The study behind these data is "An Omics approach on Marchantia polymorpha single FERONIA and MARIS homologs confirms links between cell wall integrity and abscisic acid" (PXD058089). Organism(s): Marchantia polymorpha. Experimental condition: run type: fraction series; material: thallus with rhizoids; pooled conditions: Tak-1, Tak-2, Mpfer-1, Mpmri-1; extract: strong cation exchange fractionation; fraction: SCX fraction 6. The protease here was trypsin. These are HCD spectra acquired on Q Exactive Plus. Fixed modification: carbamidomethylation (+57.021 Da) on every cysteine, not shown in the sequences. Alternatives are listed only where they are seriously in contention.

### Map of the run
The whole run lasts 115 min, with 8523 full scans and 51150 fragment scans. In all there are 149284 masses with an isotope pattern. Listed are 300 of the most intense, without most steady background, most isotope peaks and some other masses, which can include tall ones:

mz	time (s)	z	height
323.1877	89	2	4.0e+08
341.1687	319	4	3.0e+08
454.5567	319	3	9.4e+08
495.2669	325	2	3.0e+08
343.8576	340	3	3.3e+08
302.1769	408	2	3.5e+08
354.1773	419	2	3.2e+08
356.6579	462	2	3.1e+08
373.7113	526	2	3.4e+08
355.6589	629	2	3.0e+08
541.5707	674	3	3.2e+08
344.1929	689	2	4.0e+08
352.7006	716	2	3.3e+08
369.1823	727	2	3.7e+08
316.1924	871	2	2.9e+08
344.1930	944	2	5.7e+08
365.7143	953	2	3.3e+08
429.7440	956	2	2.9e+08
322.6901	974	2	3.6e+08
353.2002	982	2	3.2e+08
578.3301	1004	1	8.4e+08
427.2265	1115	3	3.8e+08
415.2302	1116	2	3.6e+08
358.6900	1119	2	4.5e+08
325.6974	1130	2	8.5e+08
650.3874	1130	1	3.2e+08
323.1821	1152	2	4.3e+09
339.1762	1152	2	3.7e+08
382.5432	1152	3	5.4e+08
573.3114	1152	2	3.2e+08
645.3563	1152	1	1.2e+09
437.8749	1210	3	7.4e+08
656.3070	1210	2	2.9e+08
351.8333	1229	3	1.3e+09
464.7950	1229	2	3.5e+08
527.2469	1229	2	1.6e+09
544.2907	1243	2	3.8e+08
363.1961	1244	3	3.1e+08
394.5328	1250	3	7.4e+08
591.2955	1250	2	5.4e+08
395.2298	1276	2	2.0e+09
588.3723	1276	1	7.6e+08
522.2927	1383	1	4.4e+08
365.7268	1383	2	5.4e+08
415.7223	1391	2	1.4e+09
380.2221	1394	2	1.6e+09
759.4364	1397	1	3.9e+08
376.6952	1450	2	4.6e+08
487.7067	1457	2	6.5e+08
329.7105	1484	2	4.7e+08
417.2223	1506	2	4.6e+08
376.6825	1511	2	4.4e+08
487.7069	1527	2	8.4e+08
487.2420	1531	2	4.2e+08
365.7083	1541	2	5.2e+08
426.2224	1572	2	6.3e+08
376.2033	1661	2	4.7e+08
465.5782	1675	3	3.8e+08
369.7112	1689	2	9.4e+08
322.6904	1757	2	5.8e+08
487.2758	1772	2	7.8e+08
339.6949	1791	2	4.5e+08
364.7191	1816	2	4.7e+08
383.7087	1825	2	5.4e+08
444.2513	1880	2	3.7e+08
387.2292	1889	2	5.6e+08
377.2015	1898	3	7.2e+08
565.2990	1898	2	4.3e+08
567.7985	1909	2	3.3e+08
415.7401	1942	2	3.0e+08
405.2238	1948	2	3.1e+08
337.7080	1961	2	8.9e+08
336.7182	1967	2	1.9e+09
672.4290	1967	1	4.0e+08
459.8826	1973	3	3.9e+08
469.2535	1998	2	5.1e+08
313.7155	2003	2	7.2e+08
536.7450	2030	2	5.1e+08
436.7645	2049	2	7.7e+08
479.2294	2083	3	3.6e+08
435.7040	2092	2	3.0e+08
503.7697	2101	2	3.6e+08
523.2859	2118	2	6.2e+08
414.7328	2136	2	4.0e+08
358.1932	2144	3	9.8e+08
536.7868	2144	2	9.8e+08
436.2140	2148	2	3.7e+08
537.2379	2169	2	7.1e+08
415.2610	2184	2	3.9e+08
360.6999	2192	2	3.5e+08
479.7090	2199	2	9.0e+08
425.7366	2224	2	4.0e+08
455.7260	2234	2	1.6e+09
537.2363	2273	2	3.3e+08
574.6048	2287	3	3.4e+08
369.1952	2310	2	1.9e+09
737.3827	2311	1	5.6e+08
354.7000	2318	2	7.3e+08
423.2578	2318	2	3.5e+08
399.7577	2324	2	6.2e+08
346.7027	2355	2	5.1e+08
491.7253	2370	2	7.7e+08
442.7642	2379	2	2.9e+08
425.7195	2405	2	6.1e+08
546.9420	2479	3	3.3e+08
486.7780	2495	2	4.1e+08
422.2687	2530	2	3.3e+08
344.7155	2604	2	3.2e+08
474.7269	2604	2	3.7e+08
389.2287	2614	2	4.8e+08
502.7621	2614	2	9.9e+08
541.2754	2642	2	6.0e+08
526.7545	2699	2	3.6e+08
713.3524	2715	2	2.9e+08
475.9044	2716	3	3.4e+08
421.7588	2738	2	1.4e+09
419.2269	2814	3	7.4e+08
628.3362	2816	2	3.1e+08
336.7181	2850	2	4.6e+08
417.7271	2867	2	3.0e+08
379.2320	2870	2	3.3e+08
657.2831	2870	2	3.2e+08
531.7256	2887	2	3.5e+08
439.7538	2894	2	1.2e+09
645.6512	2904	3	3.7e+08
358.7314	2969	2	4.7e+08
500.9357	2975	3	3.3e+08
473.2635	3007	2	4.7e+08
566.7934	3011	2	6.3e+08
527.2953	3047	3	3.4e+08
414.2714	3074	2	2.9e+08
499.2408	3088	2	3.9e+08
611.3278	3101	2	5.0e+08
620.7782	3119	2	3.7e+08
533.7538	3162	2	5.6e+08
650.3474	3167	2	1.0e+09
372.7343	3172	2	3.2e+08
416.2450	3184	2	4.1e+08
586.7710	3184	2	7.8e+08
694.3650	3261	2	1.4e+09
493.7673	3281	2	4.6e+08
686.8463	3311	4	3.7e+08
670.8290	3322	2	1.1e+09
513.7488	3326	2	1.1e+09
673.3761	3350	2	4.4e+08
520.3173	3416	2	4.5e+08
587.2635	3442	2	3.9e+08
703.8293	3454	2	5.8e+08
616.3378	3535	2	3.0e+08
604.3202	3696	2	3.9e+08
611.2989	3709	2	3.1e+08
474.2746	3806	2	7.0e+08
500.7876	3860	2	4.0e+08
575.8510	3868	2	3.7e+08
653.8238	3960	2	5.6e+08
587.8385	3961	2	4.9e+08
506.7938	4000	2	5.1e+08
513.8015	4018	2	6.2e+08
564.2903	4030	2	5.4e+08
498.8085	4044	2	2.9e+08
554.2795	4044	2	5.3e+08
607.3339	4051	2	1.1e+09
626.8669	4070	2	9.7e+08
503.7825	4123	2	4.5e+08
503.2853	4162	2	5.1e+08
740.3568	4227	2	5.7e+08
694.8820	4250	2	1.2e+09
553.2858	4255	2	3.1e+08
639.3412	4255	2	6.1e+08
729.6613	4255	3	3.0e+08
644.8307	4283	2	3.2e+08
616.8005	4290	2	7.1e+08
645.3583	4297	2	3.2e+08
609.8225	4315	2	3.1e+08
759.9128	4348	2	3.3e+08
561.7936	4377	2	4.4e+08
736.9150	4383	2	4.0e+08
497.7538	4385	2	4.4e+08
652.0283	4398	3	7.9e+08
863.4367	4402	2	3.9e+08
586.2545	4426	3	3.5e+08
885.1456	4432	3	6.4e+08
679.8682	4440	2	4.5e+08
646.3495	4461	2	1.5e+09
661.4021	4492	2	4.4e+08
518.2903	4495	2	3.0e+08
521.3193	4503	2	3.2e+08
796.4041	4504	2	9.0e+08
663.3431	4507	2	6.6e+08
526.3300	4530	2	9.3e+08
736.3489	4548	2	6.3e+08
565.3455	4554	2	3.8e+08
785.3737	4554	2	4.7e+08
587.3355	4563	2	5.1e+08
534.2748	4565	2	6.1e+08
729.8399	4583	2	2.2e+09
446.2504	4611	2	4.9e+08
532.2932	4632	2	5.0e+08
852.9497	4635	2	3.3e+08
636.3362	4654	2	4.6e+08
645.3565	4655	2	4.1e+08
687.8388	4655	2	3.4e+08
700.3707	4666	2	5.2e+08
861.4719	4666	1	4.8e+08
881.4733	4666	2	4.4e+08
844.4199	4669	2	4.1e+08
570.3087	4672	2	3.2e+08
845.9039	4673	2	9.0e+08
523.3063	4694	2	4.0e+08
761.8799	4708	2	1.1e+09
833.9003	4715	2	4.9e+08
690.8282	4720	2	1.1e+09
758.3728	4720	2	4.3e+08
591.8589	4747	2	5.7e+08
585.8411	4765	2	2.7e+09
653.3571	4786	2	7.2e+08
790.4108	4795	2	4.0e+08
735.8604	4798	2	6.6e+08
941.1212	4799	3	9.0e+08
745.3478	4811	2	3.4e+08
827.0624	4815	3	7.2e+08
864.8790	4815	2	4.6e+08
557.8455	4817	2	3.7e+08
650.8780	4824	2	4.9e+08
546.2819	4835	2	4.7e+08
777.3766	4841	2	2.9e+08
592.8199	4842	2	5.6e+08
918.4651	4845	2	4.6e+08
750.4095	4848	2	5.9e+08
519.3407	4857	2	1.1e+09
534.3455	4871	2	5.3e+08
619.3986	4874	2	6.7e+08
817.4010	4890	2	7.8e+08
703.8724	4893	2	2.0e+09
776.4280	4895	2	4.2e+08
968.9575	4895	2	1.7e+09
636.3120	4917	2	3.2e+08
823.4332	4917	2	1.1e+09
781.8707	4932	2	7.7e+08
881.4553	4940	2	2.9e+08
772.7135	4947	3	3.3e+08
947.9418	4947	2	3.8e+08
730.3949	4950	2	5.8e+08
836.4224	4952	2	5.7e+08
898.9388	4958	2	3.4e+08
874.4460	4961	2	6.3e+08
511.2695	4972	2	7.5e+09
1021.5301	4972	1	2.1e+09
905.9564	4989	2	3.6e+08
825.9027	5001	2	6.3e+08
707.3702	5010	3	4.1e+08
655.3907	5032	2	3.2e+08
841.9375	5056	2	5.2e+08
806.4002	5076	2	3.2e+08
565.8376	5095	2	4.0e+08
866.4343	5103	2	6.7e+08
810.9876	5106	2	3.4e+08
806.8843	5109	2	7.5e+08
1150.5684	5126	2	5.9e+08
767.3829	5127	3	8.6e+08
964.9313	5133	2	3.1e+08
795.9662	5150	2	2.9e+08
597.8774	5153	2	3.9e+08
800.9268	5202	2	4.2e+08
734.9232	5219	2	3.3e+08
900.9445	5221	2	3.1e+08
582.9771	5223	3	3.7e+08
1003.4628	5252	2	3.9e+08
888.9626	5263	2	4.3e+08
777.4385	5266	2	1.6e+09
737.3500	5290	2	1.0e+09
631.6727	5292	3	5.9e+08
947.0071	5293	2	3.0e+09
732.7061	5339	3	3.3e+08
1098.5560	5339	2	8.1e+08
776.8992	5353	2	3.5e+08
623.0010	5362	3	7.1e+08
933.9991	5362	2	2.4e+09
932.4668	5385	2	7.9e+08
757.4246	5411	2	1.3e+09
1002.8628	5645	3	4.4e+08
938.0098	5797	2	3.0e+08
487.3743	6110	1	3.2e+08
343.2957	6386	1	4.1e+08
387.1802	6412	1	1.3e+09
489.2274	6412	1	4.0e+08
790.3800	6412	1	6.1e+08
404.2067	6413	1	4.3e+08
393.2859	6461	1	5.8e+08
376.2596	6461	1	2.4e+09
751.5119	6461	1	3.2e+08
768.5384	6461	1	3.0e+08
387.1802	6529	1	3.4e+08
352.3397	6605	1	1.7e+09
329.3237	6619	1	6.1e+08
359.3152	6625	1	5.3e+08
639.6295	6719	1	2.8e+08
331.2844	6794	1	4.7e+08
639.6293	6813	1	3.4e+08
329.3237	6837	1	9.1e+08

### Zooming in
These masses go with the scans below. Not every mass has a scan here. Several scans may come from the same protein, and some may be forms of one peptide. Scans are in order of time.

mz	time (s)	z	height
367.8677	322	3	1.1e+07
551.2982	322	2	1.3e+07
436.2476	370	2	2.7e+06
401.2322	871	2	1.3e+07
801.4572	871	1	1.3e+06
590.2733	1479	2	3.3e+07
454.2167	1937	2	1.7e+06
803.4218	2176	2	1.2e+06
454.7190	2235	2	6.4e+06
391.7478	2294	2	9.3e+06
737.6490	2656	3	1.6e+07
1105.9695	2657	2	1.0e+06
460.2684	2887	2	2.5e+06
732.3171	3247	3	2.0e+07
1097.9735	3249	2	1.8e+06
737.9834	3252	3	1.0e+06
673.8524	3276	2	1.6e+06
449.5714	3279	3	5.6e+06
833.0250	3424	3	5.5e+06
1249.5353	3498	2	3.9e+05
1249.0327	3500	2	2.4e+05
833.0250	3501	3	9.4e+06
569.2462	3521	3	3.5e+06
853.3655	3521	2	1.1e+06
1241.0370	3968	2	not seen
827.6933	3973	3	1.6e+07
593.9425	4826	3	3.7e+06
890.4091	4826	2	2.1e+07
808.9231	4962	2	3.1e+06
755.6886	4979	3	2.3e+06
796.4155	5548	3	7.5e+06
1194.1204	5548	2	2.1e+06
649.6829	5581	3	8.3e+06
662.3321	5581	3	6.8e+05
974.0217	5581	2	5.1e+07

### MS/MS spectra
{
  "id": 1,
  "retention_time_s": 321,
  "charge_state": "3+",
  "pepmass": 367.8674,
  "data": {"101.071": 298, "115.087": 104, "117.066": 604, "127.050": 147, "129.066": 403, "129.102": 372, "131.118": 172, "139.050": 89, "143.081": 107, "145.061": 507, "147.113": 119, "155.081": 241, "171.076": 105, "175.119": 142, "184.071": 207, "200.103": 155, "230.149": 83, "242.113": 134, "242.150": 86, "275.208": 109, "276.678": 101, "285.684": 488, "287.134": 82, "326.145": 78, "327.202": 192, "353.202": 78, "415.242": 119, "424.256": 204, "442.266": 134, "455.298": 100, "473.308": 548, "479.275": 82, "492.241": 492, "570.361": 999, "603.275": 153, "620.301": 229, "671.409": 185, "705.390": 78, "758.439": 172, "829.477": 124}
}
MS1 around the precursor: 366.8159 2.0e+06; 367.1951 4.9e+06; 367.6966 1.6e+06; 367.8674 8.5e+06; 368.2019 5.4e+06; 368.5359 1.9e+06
Likeliest peptide: GSGAASTPPTKK (prob. 0.99)
Labelled peaks: 101.071: GA-CO internal, 115.087: AA-CO internal, 117.066: a2, 127.050: b2-H2O, 129.066: GA internal, 129.102: y1-H2O, 143.081: AA internal, 145.061: b2, 147.113: y1, 184.071: b3-H2O, 200.103: GAA internal, 230.149: TK internal, 275.208: y2, 276.678: y5-H2O^2, 285.684: y5^2, 287.134: SGAA internal, 326.145: b5-H2O, 327.202: y6-H2O^2, 415.242: y8^2, 424.256: PPTK internal, 455.298: y4-H2O, 473.308: y4, 479.275: y10^2, 570.361: y5, 671.409: y6, 758.439: y7, 829.477: y8

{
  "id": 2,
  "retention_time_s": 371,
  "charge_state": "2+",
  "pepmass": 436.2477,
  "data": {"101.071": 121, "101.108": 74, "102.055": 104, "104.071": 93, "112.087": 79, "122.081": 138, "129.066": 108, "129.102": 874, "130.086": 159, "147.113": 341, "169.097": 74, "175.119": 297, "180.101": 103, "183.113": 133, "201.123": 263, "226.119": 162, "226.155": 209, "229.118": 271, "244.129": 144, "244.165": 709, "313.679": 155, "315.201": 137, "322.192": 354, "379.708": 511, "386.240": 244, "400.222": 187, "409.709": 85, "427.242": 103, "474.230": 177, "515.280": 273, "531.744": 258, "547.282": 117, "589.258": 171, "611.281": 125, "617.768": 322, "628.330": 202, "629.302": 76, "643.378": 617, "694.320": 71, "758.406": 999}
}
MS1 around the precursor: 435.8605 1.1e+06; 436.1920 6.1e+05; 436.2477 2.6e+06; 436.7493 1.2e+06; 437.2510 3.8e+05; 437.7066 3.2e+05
Likeliest peptide: IDKEAAPK (prob. 0.99)
Labelled peaks: 101.108: immonium K, 102.055: immonium E, 129.102: y1-H2O, 130.086: y1-NH3, 147.113: y1, 169.097: AP internal, 201.123: a2, 226.155: y2-H2O, 229.118: b2, 244.129: DK internal, 244.165: y2, 313.679: y6-NH3^2, 315.201: y3, 322.192: y6^2, 379.708: y7^2, 386.240: y4, 400.222: KEAA internal, 427.242: precursor-H2O^2, 515.280: y5, 628.330: b6, 643.378: y6, 758.406: y7

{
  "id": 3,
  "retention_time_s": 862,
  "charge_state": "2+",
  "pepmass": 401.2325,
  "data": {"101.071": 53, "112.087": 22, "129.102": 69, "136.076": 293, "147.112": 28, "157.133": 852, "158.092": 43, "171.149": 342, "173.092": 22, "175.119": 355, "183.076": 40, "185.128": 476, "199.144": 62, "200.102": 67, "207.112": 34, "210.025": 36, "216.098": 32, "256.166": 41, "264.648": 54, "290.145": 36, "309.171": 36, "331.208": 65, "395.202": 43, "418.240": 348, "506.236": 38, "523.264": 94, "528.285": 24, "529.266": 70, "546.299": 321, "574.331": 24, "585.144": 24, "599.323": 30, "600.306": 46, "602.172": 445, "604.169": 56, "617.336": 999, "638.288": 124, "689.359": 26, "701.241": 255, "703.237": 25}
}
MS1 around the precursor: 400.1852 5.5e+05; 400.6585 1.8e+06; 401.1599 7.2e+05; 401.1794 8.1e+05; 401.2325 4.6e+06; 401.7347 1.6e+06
Likeliest peptide: ALAQSGVR (prob. 0.99)
Labelled peaks: 101.071: immonium Q, 112.087: immonium R-NH3, 157.133: a2, 158.092: y1-NH3, 175.119: y1, 185.128: b2, 200.102: AQ internal, 216.098: QS internal, 256.166: b3, 264.648: y5-H2O^2, 309.171: y6^2, 331.208: y3, 418.240: y4, 546.299: y5, 599.323: y6-H2O, 600.306: y6-NH3, 617.336: y6

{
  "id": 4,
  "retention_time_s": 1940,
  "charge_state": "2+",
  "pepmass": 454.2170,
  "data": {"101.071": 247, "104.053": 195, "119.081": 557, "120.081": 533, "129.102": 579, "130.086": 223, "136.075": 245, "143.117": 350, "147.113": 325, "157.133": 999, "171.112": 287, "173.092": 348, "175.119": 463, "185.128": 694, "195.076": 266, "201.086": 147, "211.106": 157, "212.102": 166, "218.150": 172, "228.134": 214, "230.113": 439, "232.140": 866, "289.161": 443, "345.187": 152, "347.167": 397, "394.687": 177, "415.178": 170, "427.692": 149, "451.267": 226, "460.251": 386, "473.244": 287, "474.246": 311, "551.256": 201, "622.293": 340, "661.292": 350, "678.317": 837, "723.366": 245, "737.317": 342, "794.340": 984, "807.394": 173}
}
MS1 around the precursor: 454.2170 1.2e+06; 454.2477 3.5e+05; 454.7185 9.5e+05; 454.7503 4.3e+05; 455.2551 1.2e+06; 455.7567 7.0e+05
Likeliest peptide: IGN(deam)AFDNR (prob. 0.99)
Labelled peaks: 120.081: immonium F, 143.117: a2, 171.112: b2, 175.119: y1, 289.161: y2, 551.256: y4, 622.293: y5, 737.317: y6, 794.340: y7

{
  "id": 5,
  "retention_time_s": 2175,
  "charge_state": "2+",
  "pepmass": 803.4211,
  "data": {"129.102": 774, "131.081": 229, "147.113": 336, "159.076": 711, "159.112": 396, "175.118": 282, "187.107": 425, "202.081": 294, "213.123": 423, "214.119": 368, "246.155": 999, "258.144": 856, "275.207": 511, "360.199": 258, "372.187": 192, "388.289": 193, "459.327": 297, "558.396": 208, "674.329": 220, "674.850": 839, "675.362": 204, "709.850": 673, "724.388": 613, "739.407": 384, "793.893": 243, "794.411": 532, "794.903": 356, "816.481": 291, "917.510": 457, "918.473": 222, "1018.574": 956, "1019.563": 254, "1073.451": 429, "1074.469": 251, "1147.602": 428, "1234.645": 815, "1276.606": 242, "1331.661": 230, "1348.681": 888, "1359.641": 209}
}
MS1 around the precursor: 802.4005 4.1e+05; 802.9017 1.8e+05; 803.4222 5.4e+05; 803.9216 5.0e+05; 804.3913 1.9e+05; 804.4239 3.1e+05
Likeliest peptide: SAVNSETTEEVAIKK (prob. 0.99)
Labelled peaks: 129.102: y1-H2O, 131.081: a2, 147.113: y1, 159.076: b2, 202.081: NS internal, 214.119: VN internal, 258.144: b3, 275.207: y2, 372.187: b4, 388.289: y3, 459.327: y4, 558.396: y5, 674.850: y12^2, 724.388: y13^2, 794.411: precursor-H2O^2, 794.903: precursor-NH3^2, 816.481: y7, 1018.574: y9, 1234.645: y11, 1331.661: y12-NH3, 1348.681: y12

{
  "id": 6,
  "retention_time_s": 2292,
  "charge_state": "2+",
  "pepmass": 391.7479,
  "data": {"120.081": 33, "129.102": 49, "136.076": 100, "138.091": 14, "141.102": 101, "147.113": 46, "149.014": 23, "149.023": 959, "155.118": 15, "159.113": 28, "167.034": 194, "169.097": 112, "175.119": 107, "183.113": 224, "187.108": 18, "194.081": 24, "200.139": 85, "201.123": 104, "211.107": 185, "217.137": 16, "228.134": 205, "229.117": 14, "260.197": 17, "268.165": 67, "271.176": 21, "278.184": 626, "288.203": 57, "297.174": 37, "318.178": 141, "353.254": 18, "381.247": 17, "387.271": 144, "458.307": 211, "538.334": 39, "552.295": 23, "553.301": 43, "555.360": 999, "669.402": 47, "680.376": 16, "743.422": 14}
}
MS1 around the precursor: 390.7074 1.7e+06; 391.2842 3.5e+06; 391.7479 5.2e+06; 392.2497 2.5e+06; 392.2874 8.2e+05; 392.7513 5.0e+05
Likeliest peptide: LNPAVIR (prob. 0.95)
Labelled peaks: 141.102: PA-CO internal, 169.097: PA internal, 175.119: y1, 200.139: a2, 211.107: b2-NH3, 228.134: b2, 268.165: PAV internal, 271.176: y2-NH3, 278.184: y5^2, 288.203: y2, 381.247: PAVI internal, 387.271: y3, 458.307: y4, 538.334: y5-NH3, 555.360: y5, 669.402: y6

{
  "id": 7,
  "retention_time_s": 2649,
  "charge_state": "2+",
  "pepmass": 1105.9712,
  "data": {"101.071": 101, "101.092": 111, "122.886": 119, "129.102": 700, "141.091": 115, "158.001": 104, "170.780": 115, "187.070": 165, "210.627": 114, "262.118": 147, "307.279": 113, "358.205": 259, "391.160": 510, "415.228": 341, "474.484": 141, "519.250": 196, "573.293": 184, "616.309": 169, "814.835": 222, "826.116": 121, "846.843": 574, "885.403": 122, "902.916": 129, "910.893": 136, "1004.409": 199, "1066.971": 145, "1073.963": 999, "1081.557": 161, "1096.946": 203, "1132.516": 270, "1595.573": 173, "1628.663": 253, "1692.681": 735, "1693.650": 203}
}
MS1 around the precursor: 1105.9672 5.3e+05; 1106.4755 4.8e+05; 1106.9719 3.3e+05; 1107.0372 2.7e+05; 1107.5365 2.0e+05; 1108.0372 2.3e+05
Likeliest peptide: GFGEKPPGDDDM(ox)GMSTSAGPGGK (prob. 0.50); GFGEKPPGDDDMGM(ox)STSAGPGGK (prob. 0.40)
Labelled peaks (top candidate): 129.102: y1-H2O, 187.070: GE internal, 262.118: b3, 358.205: y4, 391.160: b4, 415.228: y5, 519.250: b5, 573.293: y7, 616.309: b6, 846.843: y18^2, 885.403: b9, 910.893: y19^2, 1004.409: b21^2, 1073.963: precursor-CH4SO^2, 1096.946: precursor-H2O^2, 1692.681: y18

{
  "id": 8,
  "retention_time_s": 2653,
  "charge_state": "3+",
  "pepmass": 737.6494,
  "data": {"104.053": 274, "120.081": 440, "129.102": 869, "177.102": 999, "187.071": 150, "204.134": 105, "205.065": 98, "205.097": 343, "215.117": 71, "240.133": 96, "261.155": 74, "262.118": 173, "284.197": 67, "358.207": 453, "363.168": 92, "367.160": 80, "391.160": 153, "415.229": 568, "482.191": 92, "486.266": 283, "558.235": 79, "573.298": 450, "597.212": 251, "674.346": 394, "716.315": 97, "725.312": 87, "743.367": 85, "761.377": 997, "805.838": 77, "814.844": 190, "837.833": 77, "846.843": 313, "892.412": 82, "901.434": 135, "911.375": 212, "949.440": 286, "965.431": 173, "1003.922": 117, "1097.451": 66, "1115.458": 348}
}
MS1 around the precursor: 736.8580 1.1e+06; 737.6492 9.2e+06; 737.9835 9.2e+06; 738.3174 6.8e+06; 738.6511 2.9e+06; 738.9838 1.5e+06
Likeliest peptide: GFGEKPPGDDDM(ox)GMSTSAGPGGK (prob. 0.90); GFGEKPPGDDDMGM(ox)STSAGPGGK (prob. 0.10)
Labelled peaks (top candidate): 104.053: immonium M, 120.081: immonium F, 129.102: y1-H2O, 177.102: a2, 187.071: GE internal, 204.134: y2, 205.065: M(ox)G internal, 205.097: b2, 261.155: y3, 262.118: b3, 358.207: y4, 363.168: a4, 367.160: PPGD internal, 391.160: b4, 415.229: y5, 482.191: PPGDD internal, 486.266: y6, 558.235: b11^2, 573.298: y7, 597.212: PPGDDD internal, 674.346: y8, 716.315: precursor-CH4SO^3, 743.367: y9-H2O, 761.377: y9, 814.844: y18-CH4SO^2, 837.833: y18-H2O^2, 846.843: y18^2, 892.412: y10, 949.440: y11, 1003.922: y21^2, 1097.451: b11-H2O, 1115.458: b11

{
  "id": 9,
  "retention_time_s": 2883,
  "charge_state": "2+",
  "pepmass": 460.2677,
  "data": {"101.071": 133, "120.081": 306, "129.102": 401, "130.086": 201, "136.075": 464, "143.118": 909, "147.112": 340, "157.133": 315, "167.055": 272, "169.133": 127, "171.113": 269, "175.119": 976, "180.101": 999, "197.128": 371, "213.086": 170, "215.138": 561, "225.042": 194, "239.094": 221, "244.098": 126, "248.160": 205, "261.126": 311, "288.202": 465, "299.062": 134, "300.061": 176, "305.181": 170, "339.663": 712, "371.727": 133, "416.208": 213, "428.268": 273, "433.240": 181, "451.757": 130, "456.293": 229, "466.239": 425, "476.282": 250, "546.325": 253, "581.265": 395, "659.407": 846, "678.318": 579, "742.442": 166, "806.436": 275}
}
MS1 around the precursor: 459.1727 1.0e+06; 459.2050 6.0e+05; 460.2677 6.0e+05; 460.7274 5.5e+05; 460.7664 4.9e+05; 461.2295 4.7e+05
Likeliest peptide: LM(ox)LLQGTK (prob. 0.99)
Labelled peaks: 101.071: immonium Q, 129.102: y1-H2O, 130.086: y1-NH3, 147.112: y1, 197.128: b2-CH4SO, 248.160: y2, 261.126: b2, 305.181: y3, 428.268: precursor-CH4SO^2, 433.240: y4, 451.757: precursor-NH3^2, 546.325: y5, 659.407: y6, 742.442: y7-CH4SO, 806.436: y7

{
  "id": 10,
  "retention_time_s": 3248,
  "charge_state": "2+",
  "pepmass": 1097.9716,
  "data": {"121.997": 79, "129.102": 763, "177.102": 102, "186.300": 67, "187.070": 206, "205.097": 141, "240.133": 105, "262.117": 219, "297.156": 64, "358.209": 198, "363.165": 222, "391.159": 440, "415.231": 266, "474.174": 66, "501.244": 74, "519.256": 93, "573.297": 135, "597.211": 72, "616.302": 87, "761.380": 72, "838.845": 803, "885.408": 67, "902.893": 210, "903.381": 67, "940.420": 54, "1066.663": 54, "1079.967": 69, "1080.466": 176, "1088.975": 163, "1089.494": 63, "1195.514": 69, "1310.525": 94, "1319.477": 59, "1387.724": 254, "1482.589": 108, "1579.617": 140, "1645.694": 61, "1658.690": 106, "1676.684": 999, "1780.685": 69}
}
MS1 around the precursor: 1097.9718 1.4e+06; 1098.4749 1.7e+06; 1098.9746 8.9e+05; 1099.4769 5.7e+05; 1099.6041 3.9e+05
Against scan 8, this peptide measures about 16.00 Da lighter. Shared peaks include that scan's b2, b3, b4, y4, y5, y7 and y9. Shifted by that mass, divided by the ion's charge: that scan's y18^2 to 838.845.
Likeliest peptide: GFGEKPPGDDDMGMSTSAGPGGK (prob. 0.99)
Labelled peaks: 129.102: y1-H2O, 177.102: a2, 187.070: GE internal, 205.097: b2, 262.117: b3, 358.209: y4, 363.165: a4, 391.159: b4, 415.231: y5, 501.244: b5-H2O, 519.256: b5, 573.297: y7, 597.211: PPGDDD internal, 616.302: b6, 761.380: y9, 838.845: y18^2, 885.408: b9, 902.893: y19^2, 1080.466: y12, 1088.975: precursor-H2O^2, 1195.514: y13, 1310.525: y14, 1482.589: y16, 1579.617: y17, 1658.690: y18-H2O, 1676.684: y18, 1780.685: b18

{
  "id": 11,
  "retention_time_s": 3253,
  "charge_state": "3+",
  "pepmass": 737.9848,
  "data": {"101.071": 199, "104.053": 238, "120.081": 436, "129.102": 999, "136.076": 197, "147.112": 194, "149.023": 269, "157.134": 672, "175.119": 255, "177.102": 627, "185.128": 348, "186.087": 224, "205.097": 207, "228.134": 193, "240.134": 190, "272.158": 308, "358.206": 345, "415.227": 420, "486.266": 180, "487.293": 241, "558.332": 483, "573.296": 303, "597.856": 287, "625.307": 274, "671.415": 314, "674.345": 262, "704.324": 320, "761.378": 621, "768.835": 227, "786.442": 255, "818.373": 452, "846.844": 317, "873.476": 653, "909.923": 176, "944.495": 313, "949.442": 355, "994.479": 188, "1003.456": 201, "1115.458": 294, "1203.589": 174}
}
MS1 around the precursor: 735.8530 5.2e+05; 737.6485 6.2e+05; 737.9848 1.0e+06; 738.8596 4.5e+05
Likeliest peptide: GFGEKPPGDDDM(ox)GMSTSAGPGGK selected as M+1 (prob. 0.95)
Labelled peaks: 104.053: immonium M, 120.081: immonium F, 129.102: y1-H2O, 147.112: y1, 177.102: a2, 205.097: b2, 358.206: y4, 415.227: y5, 486.266: y6, 573.296: y7, 674.345: y8, 761.378: y9, 846.844: y18^2, 949.442: y11, 1115.458: b11

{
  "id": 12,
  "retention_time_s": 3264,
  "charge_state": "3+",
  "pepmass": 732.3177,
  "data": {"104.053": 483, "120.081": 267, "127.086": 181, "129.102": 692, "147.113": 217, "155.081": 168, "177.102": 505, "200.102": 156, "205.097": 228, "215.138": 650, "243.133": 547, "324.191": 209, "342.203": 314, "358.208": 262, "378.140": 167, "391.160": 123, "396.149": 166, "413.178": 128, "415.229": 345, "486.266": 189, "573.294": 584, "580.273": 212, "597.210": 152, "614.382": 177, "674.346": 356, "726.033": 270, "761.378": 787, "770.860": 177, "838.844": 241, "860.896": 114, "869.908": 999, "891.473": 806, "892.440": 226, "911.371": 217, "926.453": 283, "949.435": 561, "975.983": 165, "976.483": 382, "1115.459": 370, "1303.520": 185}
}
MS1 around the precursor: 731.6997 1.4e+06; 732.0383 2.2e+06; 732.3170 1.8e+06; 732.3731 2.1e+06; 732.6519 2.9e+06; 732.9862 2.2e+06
The same neutral mass as scan 10, at another charge and at about the same time. Shared peaks include scan 10's b2, b4, y4, y5, y7, y9 and y18^2.
Likeliest peptide: GFGEKPPGDDDMGMSTSAGPGGK (prob. 0.99)
Labelled peaks: 104.053: immonium M, 120.081: immonium F, 127.086: PG-CO internal, 129.102: y1-H2O, 147.113: y1, 155.081: PG internal, 177.102: a2, 205.097: b2, 358.208: y4, 391.160: b4, 415.229: y5, 486.266: y6, 573.294: y7, 597.210: PPGDDD internal, 674.346: y8, 761.378: y9, 838.844: y18^2, 949.435: y11, 1115.459: b11, 1303.520: b13

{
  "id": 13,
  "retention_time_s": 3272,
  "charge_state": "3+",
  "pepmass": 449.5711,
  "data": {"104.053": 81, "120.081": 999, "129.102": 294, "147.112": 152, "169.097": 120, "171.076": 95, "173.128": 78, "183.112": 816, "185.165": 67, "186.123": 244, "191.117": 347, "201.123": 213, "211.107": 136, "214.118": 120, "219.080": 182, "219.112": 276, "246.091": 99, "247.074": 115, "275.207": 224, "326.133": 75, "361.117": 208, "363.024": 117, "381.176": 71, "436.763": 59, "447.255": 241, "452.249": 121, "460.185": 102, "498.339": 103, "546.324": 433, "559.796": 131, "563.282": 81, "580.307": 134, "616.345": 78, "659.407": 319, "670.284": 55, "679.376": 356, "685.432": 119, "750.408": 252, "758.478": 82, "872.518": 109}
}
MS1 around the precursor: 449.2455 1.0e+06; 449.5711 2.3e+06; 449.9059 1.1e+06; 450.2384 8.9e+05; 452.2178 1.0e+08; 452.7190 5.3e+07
Likeliest peptide: EVDMNVIVGDKK (prob. 0.99)
Labelled peaks: 104.053: immonium M, 129.102: y1-H2O, 147.112: y1, 201.123: a2, 211.107: b2-H2O, 275.207: y2, 326.133: b3-H2O, 361.117: DMN internal, 436.763: y8^2, 447.255: y4, 460.185: VDMN internal, 546.324: y5, 559.796: y10^2, 659.407: y6, 670.284: b6-H2O, 758.478: y7, 872.518: y8

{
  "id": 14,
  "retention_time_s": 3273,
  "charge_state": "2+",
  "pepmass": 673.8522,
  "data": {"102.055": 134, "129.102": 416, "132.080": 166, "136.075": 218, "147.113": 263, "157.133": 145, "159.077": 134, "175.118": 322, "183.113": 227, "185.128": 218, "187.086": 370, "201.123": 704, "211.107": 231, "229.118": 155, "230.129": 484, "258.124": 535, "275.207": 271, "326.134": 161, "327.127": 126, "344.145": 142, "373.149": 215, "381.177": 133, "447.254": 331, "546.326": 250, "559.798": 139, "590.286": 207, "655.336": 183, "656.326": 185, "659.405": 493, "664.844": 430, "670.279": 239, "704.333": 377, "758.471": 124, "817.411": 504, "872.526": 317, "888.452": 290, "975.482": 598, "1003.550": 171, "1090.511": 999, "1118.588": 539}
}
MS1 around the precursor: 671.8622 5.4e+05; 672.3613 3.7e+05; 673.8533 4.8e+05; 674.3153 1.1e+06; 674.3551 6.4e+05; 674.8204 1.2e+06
The same neutral mass as scan 13, in a different charge state and at about the same time. The peaks in common include scan 13's y1, y2, y4, y5, y6, y7, y8 and y10^2.
Likeliest peptide: EVDMNVIVGDKK (prob. 0.99)
Labelled peaks: 102.055: a1, 129.102: y1-H2O, 147.113: y1, 201.123: a2, 211.107: b2-H2O, 229.118: b2, 275.207: y2, 326.134: b3-H2O, 344.145: b3, 447.254: y4, 546.326: y5, 559.798: y10^2, 659.405: y6, 664.844: precursor-H2O^2, 670.279: b6-H2O, 758.471: y7, 872.526: y8, 1003.550: y9, 1118.588: y10

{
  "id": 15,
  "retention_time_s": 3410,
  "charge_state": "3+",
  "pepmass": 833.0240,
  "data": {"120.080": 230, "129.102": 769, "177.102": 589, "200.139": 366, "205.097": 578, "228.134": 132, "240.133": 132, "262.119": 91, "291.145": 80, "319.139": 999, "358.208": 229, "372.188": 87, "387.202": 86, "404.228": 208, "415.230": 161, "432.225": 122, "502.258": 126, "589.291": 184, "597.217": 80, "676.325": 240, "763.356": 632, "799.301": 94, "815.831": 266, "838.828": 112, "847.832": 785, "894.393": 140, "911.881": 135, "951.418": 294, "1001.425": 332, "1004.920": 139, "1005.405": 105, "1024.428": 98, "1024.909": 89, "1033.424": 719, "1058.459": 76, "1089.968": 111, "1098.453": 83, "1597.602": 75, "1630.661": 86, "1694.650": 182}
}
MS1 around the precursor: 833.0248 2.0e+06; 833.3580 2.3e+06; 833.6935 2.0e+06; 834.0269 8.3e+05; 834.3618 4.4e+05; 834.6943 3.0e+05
Likeliest peptide: GFNIGGEKPPGDDDM(ox)GMSSSSGPGGK (prob. 0.99)
Labelled peaks: 120.080: immonium F, 129.102: y1-H2O, 177.102: a2, 200.139: NI-CO internal, 205.097: b2, 228.134: NI internal, 262.119: FN internal, 291.145: a3, 319.139: b3, 358.208: y4, 372.188: GGEK internal, 404.228: a4, 415.230: y5, 432.225: b4, 502.258: y6, 589.291: y7, 597.217: PPGDDD internal, 676.325: y8, 763.356: y9, 799.301: y17^2, 815.831: y18-CH4SO^2, 838.828: y18-H2O^2, 847.832: y18^2, 894.393: y10, 911.881: y19^2, 951.418: y11, 1001.425: y22-CH4SO^2, 1004.920: y21^2, 1024.428: y22-H2O^2, 1024.909: y22-NH3^2, 1033.424: y22^2, 1089.968: y23^2, 1098.453: y12, 1597.602: y17, 1630.661: y18-CH4SO, 1694.650: y18

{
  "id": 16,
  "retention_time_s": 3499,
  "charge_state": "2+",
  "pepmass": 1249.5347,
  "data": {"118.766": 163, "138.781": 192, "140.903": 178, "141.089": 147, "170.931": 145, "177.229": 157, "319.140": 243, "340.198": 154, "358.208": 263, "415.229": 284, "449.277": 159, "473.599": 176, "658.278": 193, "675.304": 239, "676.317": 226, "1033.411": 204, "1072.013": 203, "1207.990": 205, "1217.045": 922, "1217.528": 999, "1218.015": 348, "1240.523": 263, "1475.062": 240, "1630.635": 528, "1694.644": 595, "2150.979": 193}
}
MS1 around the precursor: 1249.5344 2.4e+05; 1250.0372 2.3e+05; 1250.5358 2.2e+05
Likeliest peptide: GFNIGGEKPPGDDDM(ox)GMSSSSGPGGK selected as M+1 (prob. 0.50); GFNIGGEKPPGDDDMGM(ox)SSSSGPGGK selected as M+1 (prob. 0.25); GFNIGGEKPP(ox)GDDDMGMSSSSGPGGK selected as M+1 (prob. 0.10)
Labelled peaks (top candidate): 319.140: b3, 358.208: y4, 415.229: y5, 658.278: b7-NH3, 675.304: b7, 676.317: y8, 1033.411: y22^2, 1240.523: precursor-NH3^2, 1694.644: y18

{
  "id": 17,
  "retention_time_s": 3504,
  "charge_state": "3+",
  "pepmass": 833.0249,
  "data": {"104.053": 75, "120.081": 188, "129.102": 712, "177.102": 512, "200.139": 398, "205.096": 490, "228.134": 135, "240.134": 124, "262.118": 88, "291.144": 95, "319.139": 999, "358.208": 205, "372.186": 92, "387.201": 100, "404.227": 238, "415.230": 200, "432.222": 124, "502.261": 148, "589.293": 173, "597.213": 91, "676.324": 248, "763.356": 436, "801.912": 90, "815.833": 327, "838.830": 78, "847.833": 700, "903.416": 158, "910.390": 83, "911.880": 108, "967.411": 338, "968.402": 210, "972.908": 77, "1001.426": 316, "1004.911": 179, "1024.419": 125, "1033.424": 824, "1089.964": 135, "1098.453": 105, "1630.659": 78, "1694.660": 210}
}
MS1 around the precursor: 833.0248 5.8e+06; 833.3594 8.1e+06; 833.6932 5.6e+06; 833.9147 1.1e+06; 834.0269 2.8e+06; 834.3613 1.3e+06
The same precursor as scan 15, but 2 min later. A modification may sit on another residue here, which would move the fragments between the two sites. The peaks in common include scan 15's y9, y12, y18, y18^2, y19^2, y21^2, y22^2 and y23^2.
Likeliest peptide: GFNIGGEKPPGDDDMGM(ox)SSSSGPGGK (prob. 0.99)
Labelled peaks: 104.053: immonium M, 120.081: immonium F, 129.102: y1-H2O, 177.102: a2, 200.139: NI-CO internal, 205.096: b2, 228.134: NI internal, 262.118: FN internal, 291.144: a3, 319.139: b3, 358.208: y4, 372.186: GGEK internal, 404.227: a4, 415.230: y5, 432.222: b4, 502.261: y6, 589.293: y7, 597.213: PPGDDD internal, 676.324: y8, 763.356: y9, 815.833: y18-CH4SO^2, 838.830: y18-H2O^2, 847.833: y18^2, 903.416: y11-CH4SO, 910.390: y10, 911.880: y19^2, 967.411: y11, 972.908: y21-CH4SO^2, 1001.426: y22-CH4SO^2, 1004.911: y21^2, 1024.419: y22-H2O^2, 1033.424: y22^2, 1089.964: y23^2, 1098.453: y12, 1630.659: y18-CH4SO, 1694.660: y18

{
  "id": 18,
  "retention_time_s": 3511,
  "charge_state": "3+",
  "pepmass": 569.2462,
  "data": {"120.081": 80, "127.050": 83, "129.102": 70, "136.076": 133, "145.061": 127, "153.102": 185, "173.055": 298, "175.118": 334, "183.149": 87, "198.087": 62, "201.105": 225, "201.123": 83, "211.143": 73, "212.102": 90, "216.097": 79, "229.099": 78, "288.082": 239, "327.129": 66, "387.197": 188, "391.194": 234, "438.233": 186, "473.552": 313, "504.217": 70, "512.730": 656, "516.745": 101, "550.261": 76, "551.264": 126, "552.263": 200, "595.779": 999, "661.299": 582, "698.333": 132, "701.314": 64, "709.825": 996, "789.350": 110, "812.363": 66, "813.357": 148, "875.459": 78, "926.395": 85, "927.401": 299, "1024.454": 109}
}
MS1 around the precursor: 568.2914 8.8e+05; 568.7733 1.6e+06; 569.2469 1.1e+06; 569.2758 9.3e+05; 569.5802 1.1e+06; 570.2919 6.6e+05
Likeliest peptide: N(deam)GDPMSASRPWDSER (prob. 0.98)
Labelled peaks: 145.061: a2, 173.055: b2, 175.118: y1, 201.105: PM-CO internal, 229.099: PM internal, 288.082: b3, 391.194: y3, 473.552: y12^3, 516.745: y8^2, 552.263: y9^2, 595.779: y10^2, 661.299: y11^2, 701.314: y12-NH3^2, 709.825: y12^2, 789.350: y6

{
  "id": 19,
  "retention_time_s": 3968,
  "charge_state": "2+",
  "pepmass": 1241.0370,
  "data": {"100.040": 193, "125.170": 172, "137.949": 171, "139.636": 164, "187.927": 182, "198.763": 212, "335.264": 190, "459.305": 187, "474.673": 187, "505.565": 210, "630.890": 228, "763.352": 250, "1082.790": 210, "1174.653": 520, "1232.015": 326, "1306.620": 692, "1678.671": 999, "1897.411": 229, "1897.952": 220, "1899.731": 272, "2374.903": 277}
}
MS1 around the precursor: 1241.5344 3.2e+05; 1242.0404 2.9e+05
Likeliest peptide: GFNIGGEKPPGDDDMGMSSSSGPGGK (prob. 0.60)
Labelled peaks: 763.352: y9, 1232.015: precursor-H2O^2, 1678.671: y18

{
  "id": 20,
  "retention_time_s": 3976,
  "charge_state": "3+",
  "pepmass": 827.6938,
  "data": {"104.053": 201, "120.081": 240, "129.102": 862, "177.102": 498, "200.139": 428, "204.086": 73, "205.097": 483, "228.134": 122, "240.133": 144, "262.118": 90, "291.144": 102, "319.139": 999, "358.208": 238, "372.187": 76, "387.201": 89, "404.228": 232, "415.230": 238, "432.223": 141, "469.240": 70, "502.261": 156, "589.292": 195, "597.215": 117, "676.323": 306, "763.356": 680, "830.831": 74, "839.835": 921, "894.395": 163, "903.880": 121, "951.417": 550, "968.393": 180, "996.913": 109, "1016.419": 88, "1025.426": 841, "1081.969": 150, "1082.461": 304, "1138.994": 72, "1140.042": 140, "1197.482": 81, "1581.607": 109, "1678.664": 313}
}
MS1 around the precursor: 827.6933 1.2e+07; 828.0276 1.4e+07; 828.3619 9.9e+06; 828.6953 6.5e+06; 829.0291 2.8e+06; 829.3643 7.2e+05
Against scan 15, this peptide measures about 15.99 Da lighter. The peaks in common include scan 15's y4, y5, y6, y7, y8, y9, y10 and y11. Shifted by that mass, divided by the ion's charge: scan 15's y12 to 1082.461, y17 to 1581.607, y18 to 1678.664, y18^2 to 839.835, y19^2 to 903.880.
Likeliest peptide: GFNIGGEKPPGDDDMGMSSSSGPGGK (prob. 0.99)
Labelled peaks: 104.053: immonium M, 120.081: immonium F, 129.102: y1-H2O, 177.102: a2, 200.139: NI-CO internal, 205.097: b2, 228.134: NI internal, 262.118: FN internal, 291.144: a3, 319.139: b3, 358.208: y4, 372.187: GGEK internal, 404.228: a4, 415.230: y5, 432.223: b4, 502.261: y6, 589.292: y7, 597.215: PPGDDD internal, 676.323: y8, 763.356: y9, 830.831: y18-H2O^2, 839.835: y18^2, 894.395: y10, 903.880: y19^2, 951.417: y11, 996.913: y21^2, 1016.419: y22-H2O^2, 1025.426: y22^2, 1081.969: y23^2, 1082.461: y12, 1138.994: y24^2, 1197.482: y13, 1581.607: y17, 1678.664: y18

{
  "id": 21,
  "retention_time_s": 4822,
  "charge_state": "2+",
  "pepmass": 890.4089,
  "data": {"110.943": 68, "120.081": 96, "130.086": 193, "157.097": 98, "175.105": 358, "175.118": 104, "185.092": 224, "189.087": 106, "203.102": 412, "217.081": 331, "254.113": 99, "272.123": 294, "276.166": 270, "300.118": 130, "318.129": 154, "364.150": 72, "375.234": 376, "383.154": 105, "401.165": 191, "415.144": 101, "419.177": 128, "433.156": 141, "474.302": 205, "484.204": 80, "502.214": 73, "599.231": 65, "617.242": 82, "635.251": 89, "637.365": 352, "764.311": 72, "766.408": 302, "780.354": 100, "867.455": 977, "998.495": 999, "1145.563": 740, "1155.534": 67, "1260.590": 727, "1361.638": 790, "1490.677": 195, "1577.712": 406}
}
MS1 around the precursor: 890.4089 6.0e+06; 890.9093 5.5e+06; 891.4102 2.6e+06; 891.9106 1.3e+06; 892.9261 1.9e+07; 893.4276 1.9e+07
Likeliest peptide: TTSETDFMTEYVVTR (prob. 0.99)
Labelled peaks: 120.081: immonium F, 175.105: a2, 175.118: y1, 185.092: b2-H2O, 189.087: TS internal, 203.102: b2, 217.081: SE internal, 272.123: b3-H2O, 276.166: y2, 300.118: TSE-H2O internal, 318.129: TSE internal, 364.150: TDF internal, 375.234: y3, 401.165: b4-H2O, 419.177: b4, 433.156: SETD internal, 474.302: y4, 502.214: b5-H2O, 617.242: b6-H2O, 635.251: b6, 637.365: y5, 764.311: b7-H2O, 766.408: y6, 780.354: y13-H2O^2, 867.455: y7, 998.495: y8, 1145.563: y9, 1260.590: y10, 1361.638: y11, 1490.677: y12, 1577.712: y13

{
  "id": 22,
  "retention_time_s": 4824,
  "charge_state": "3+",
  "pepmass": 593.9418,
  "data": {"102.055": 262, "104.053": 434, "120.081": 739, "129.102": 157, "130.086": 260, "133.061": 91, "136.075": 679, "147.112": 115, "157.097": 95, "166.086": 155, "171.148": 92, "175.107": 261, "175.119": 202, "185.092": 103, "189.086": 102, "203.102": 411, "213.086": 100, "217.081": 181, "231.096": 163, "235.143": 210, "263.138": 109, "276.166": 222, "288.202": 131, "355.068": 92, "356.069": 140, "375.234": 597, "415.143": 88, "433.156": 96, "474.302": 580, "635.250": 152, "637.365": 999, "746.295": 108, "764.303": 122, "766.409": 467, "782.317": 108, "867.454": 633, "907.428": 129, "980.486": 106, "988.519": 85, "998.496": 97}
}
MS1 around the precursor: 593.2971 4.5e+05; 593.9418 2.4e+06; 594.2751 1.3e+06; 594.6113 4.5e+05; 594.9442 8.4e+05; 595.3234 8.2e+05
Same neutral mass as scan 21, at another charge and at about the same time. Shared peaks include scan 21's y1, y2, y3, y4, y5, y6, y7 and y8.
Likeliest peptide: TTSETDFMTEYVVTR (prob. 0.99)
Labelled peaks: 102.055: immonium E, 104.053: immonium M, 120.081: immonium F, 136.075: immonium Y, 175.107: a2, 175.119: y1, 185.092: b2-H2O, 189.086: TS internal, 203.102: b2, 213.086: ET-H2O internal, 217.081: SE internal, 231.096: ET internal, 235.143: YV-CO internal, 263.138: YV internal, 276.166: y2, 375.234: y3, 433.156: SETD internal, 474.302: y4, 635.250: b6, 637.365: y5, 764.303: b7-H2O, 766.409: y6, 782.317: b7, 867.454: y7, 980.486: y8-H2O, 998.496: y8

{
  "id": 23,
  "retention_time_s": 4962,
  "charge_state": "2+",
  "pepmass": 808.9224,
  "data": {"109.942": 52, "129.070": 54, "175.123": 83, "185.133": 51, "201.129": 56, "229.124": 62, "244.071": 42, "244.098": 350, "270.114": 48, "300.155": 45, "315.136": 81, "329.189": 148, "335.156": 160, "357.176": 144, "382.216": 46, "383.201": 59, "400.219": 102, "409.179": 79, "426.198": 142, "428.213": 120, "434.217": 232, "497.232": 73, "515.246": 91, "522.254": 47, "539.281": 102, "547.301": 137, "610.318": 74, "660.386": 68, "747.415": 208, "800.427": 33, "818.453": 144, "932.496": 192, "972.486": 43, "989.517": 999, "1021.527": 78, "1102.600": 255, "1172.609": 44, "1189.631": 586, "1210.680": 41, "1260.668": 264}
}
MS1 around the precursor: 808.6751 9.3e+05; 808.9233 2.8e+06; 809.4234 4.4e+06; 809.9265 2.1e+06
Likeliest peptide: GADLASLGNASLIVCR (prob. 0.99)
Labelled peaks: 300.155: ADL internal, 357.176: b4, 400.219: a5, 428.213: b5, 434.217: y3, 497.232: b6-H2O, 515.246: b6, 547.301: y4, 610.318: b7-H2O, 660.386: y5, 747.415: y6, 818.453: y7, 932.496: y8, 972.486: y9-NH3, 989.517: y9, 1102.600: y10, 1172.609: y11-NH3, 1189.631: y11, 1260.668: y12

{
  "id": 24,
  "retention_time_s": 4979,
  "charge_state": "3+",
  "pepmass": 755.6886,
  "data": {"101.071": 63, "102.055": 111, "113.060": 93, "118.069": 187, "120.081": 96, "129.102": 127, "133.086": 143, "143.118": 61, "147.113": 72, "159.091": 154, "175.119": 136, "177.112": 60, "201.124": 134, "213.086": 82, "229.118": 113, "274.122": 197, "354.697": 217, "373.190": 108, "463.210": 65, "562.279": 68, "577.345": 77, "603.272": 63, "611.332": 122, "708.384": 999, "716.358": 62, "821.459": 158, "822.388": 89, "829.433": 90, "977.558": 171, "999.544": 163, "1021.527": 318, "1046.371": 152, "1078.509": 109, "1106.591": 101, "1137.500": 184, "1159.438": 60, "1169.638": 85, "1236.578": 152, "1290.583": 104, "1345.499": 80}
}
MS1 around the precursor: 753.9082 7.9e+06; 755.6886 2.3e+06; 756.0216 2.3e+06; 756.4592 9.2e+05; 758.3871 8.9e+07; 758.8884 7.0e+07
Likeliest peptide: WGDAADEDEGIEGVLPPMHVK (prob. 0.90)
Labelled peaks: 102.055: immonium E, 129.102: y1-H2O, 147.113: y1, 159.091: immonium W, 354.697: y6^2, 463.210: PPMH internal, 562.279: PPMHV internal, 611.332: y5, 708.384: y6, 821.459: y7, 977.558: y9, 1046.371: b10, 1106.591: y10, 1159.438: b11, 1345.499: b13

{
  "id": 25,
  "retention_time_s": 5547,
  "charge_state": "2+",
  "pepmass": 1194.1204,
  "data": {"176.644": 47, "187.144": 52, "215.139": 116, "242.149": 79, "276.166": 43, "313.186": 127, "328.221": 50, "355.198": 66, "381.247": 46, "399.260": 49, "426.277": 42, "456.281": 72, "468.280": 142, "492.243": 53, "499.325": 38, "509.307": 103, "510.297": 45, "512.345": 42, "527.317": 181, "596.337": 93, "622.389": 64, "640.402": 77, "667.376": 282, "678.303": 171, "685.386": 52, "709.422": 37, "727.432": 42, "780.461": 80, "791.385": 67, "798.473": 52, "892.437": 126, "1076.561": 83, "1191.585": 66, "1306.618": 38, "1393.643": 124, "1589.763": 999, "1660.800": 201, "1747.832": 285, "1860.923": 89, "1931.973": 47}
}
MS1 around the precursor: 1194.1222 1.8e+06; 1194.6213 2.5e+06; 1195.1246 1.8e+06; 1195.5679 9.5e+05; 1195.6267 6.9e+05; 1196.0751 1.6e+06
Likeliest peptide: TLLQALSAPVSDDALTLGESETR (prob. 0.99)
Labelled peaks: 187.144: a2, 215.139: b2, 242.149: LQ internal, 276.166: y2, 313.186: LQA internal, 328.221: b3, 355.198: SAPV internal, 399.260: ALTL internal, 456.281: b4, 492.243: y4, 499.325: a5, 509.307: b5-H2O, 510.297: b5-NH3, 527.317: b5, 622.389: b6-H2O, 640.402: b6, 678.303: y6, 709.422: b7-H2O, 727.432: b7, 780.461: b8-H2O, 791.385: y7, 798.473: b8, 892.437: y8, 1076.561: y10, 1191.585: y11, 1306.618: y12, 1393.643: y13, 1589.763: y15, 1660.800: y16, 1747.832: y17, 1860.923: y18, 1931.973: y19

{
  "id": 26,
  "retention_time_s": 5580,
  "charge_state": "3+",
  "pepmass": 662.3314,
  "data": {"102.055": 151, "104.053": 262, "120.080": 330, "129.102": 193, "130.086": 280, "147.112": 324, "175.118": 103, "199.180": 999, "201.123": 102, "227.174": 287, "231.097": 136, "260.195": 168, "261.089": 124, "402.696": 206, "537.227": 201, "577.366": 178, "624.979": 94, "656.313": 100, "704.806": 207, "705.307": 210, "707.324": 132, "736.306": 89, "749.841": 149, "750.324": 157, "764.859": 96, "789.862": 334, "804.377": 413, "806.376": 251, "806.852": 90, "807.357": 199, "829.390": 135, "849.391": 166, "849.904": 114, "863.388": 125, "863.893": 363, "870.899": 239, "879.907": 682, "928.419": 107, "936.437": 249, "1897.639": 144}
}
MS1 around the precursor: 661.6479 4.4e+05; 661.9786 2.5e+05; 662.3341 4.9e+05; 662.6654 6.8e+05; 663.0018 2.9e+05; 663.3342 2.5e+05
Likeliest peptide: LITELIGSPEDSDLGFLK with a calcium ion in place of two protons (+37.947 Da); the site is not settled (prob. 0.40)
Labelled peaks: 102.055: immonium E, 120.080: immonium F, 129.102: y1-H2O, 130.086: y1-NH3, 147.112: y1, 199.180: a2, 227.174: b2, 231.097: TE internal, 260.195: y2, 577.366: y5, 764.859: y14^2, 829.390: y15^2, 870.899: y16-H2O^2, 879.907: y16^2, 936.437: y17^2

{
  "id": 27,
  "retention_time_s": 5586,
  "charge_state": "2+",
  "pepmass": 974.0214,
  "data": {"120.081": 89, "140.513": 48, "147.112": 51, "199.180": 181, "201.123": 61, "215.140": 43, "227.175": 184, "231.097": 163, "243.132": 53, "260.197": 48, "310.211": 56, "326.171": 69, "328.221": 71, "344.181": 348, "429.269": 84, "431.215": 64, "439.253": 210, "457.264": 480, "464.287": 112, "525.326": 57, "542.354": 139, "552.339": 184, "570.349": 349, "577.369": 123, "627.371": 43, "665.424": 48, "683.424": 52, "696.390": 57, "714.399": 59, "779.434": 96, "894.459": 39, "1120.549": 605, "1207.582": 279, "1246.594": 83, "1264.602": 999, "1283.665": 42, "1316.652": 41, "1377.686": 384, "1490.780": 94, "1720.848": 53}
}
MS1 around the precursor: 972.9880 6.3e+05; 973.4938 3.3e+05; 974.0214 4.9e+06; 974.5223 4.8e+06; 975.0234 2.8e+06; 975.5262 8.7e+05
Likeliest peptide: LITELIGSPEDSDLGFLK (prob. 0.99)
Labelled peaks: 120.081: immonium F, 147.112: y1, 199.180: a2, 215.140: IT internal, 227.175: b2, 231.097: TE internal, 243.132: EL internal, 260.197: y2, 310.211: b3-H2O, 326.171: ITE-H2O internal, 328.221: b3, 344.181: ITE internal, 429.269: a4, 439.253: b4-H2O, 457.264: b4, 464.287: y4, 542.354: a5, 552.339: b5-H2O, 570.349: b5, 577.369: y5, 665.424: b6-H2O, 683.424: b6, 779.434: y7, 894.459: y8, 1120.549: y10, 1207.582: y11, 1246.594: y12-H2O, 1264.602: y12, 1377.686: y13, 1490.780: y14, 1720.848: y16

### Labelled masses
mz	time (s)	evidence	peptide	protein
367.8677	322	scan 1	GSGAASTPPTKK	Peptidoglycan binding-like domain-containing protein (A0AAF6B1D9)
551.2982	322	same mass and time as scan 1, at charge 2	GSGAASTPPTKK	Peptidoglycan binding-like domain-containing protein (A0AAF6B1D9)
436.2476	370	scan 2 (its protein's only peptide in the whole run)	IDKEAAPK	dolichyl-diphosphooligosaccharide--protein glycotransferase (A0A176W6Z1) (rests on one peptide)
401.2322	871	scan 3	ALAQSGVR	beta-ketoacyl-[acyl-carrier-protein] synthase I (A0AAF6BMT1)
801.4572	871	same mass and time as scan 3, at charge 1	ALAQSGVR	beta-ketoacyl-[acyl-carrier-protein] synthase I (A0AAF6BMT1)
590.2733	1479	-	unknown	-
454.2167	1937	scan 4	IGN(deam)AFDNR	Mitogen-activated protein kinase (A0A176WLN0)
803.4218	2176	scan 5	SAVNSETTEEVAIKK	Mitogen-activated protein kinase (A0A176WLN0)
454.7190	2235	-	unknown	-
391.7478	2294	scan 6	LNPAVIR	Eukaryotic translation initiation factor 3 subunit G (A0A176W2J8)
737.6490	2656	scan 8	GFGEKPPGDDDM(ox)GMSTSAGPGGK (site uncertain)	a variant or close relative of Eukaryotic translation initiation factor 3 subunit G (A0A176W2J8)
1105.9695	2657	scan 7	GFGEKPPGDDDM(ox)GMSTSAGPGGK (site uncertain)	a variant or close relative of Eukaryotic translation initiation factor 3 subunit G (A0A176W2J8)
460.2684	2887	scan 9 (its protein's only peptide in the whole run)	LM(ox)LLQGTK	Ribosome production factor 2 homolog (A0A176VTB4) (rests on one peptide)
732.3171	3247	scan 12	GFGEKPPGDDDMGMSTSAGPGGK	a variant or close relative of Eukaryotic translation initiation factor 3 subunit G (A0A176W2J8)
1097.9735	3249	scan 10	GFGEKPPGDDDMGMSTSAGPGGK	a variant or close relative of Eukaryotic translation initiation factor 3 subunit G (A0A176W2J8)
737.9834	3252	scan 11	GFGEKPPGDDDM(ox)GMSTSAGPGGK selected as M+1	a variant or close relative of Eukaryotic translation initiation factor 3 subunit G (A0A176W2J8)
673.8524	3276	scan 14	EVDMNVIVGDKK	beta-ketoacyl-[acyl-carrier-protein] synthase I (A0AAF6BMT1)
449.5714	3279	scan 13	EVDMNVIVGDKK	beta-ketoacyl-[acyl-carrier-protein] synthase I (A0AAF6BMT1)
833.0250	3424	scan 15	GFNIGGEKPPGDDDM(ox)GMSSSSGPGGK	Eukaryotic translation initiation factor 3 subunit G (A0A176W2J8)
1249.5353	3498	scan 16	GFNIGGEKPPGDDDM(ox)GMSSSSGPGGK selected as M+1 (site uncertain)	Eukaryotic translation initiation factor 3 subunit G (A0A176W2J8)
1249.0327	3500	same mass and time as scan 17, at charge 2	GFNIGGEKPPGDDDMGM(ox)SSSSGPGGK	Eukaryotic translation initiation factor 3 subunit G (A0A176W2J8)
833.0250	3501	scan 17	GFNIGGEKPPGDDDMGM(ox)SSSSGPGGK	Eukaryotic translation initiation factor 3 subunit G (A0A176W2J8)
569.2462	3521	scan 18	N(deam)GDPMSASRPWDSER	beta-ketoacyl-[acyl-carrier-protein] synthase I (A0AAF6BMT1)
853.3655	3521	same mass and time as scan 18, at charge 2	N(deam)GDPMSASRPWDSER	beta-ketoacyl-[acyl-carrier-protein] synthase I (A0AAF6BMT1)
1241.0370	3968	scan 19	GFNIGGEKPPGDDDMGMSSSSGPGGK (uncertain)	Eukaryotic translation initiation factor 3 subunit G (A0A176W2J8), if the peptide is right
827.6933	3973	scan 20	GFNIGGEKPPGDDDMGMSSSSGPGGK	Eukaryotic translation initiation factor 3 subunit G (A0A176W2J8)
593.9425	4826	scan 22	TTSETDFMTEYVVTR	Mitogen-activated protein kinase (A0A176WLN0)
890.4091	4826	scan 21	TTSETDFMTEYVVTR	Mitogen-activated protein kinase (A0A176WLN0)
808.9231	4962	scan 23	GADLASLGNASLIVCR	Eukaryotic translation initiation factor 3 subunit G (A0A176W2J8)
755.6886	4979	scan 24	WGDAADEDEGIEGVLPPMHVK	a variant or close relative of Eukaryotic translation initiation factor 3 subunit G (A0A176W2J8)
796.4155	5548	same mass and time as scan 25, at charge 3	TLLQALSAPVSDDALTLGESETR	Peptidoglycan binding-like domain-containing protein (A0AAF6B1D9)
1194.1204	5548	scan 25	TLLQALSAPVSDDALTLGESETR	Peptidoglycan binding-like domain-containing protein (A0AAF6B1D9)
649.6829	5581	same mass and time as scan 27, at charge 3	LITELIGSPEDSDLGFLK	Mitogen-activated protein kinase (A0A176WLN0)
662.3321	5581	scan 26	LITELIGSPEDSDLGFLK plus a calcium ion in place of two protons (+37.947 Da), site not determined (only a guess)	Mitogen-activated protein kinase (A0A176WLN0), if the peptide is right
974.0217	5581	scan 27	LITELIGSPEDSDLGFLK	Mitogen-activated protein kinase (A0A176WLN0)

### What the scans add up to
- Scans 1 and 25: 2 peptides of Peptidoglycan binding-like domain-containing protein (Mp_3g16290, A0AAF6B1D9). These scans cover residues 153-175 and 249-260 of its 492 residues.
- Scans 3, 13, 14 and 18: 3 peptides of beta-ketoacyl-[acyl-carrier-protein] synthase I (Mp_6g02510, A0AAF6BMT1). These scans cover residues 377-391, 451-458 and 538-549 of its 582 residues.
- Scans 4, 5, 21, 22 and 27: 4 peptides of Mitogen-activated protein kinase (AXG93_4773s1190, A0A176WLN0). These scans cover residues 57-79, 191-205 and 253-270 of its 376 residues. Scan 26 may belong here too.
- Scans 6, 7, 8, 10, 11, 12, 15, 16, 17, 20, 23 and 24: 5 peptides of Eukaryotic translation initiation factor 3 subunit G (AXG93_131s1360, A0A176W2J8) or of its close relatives. Scan 19 may belong here too.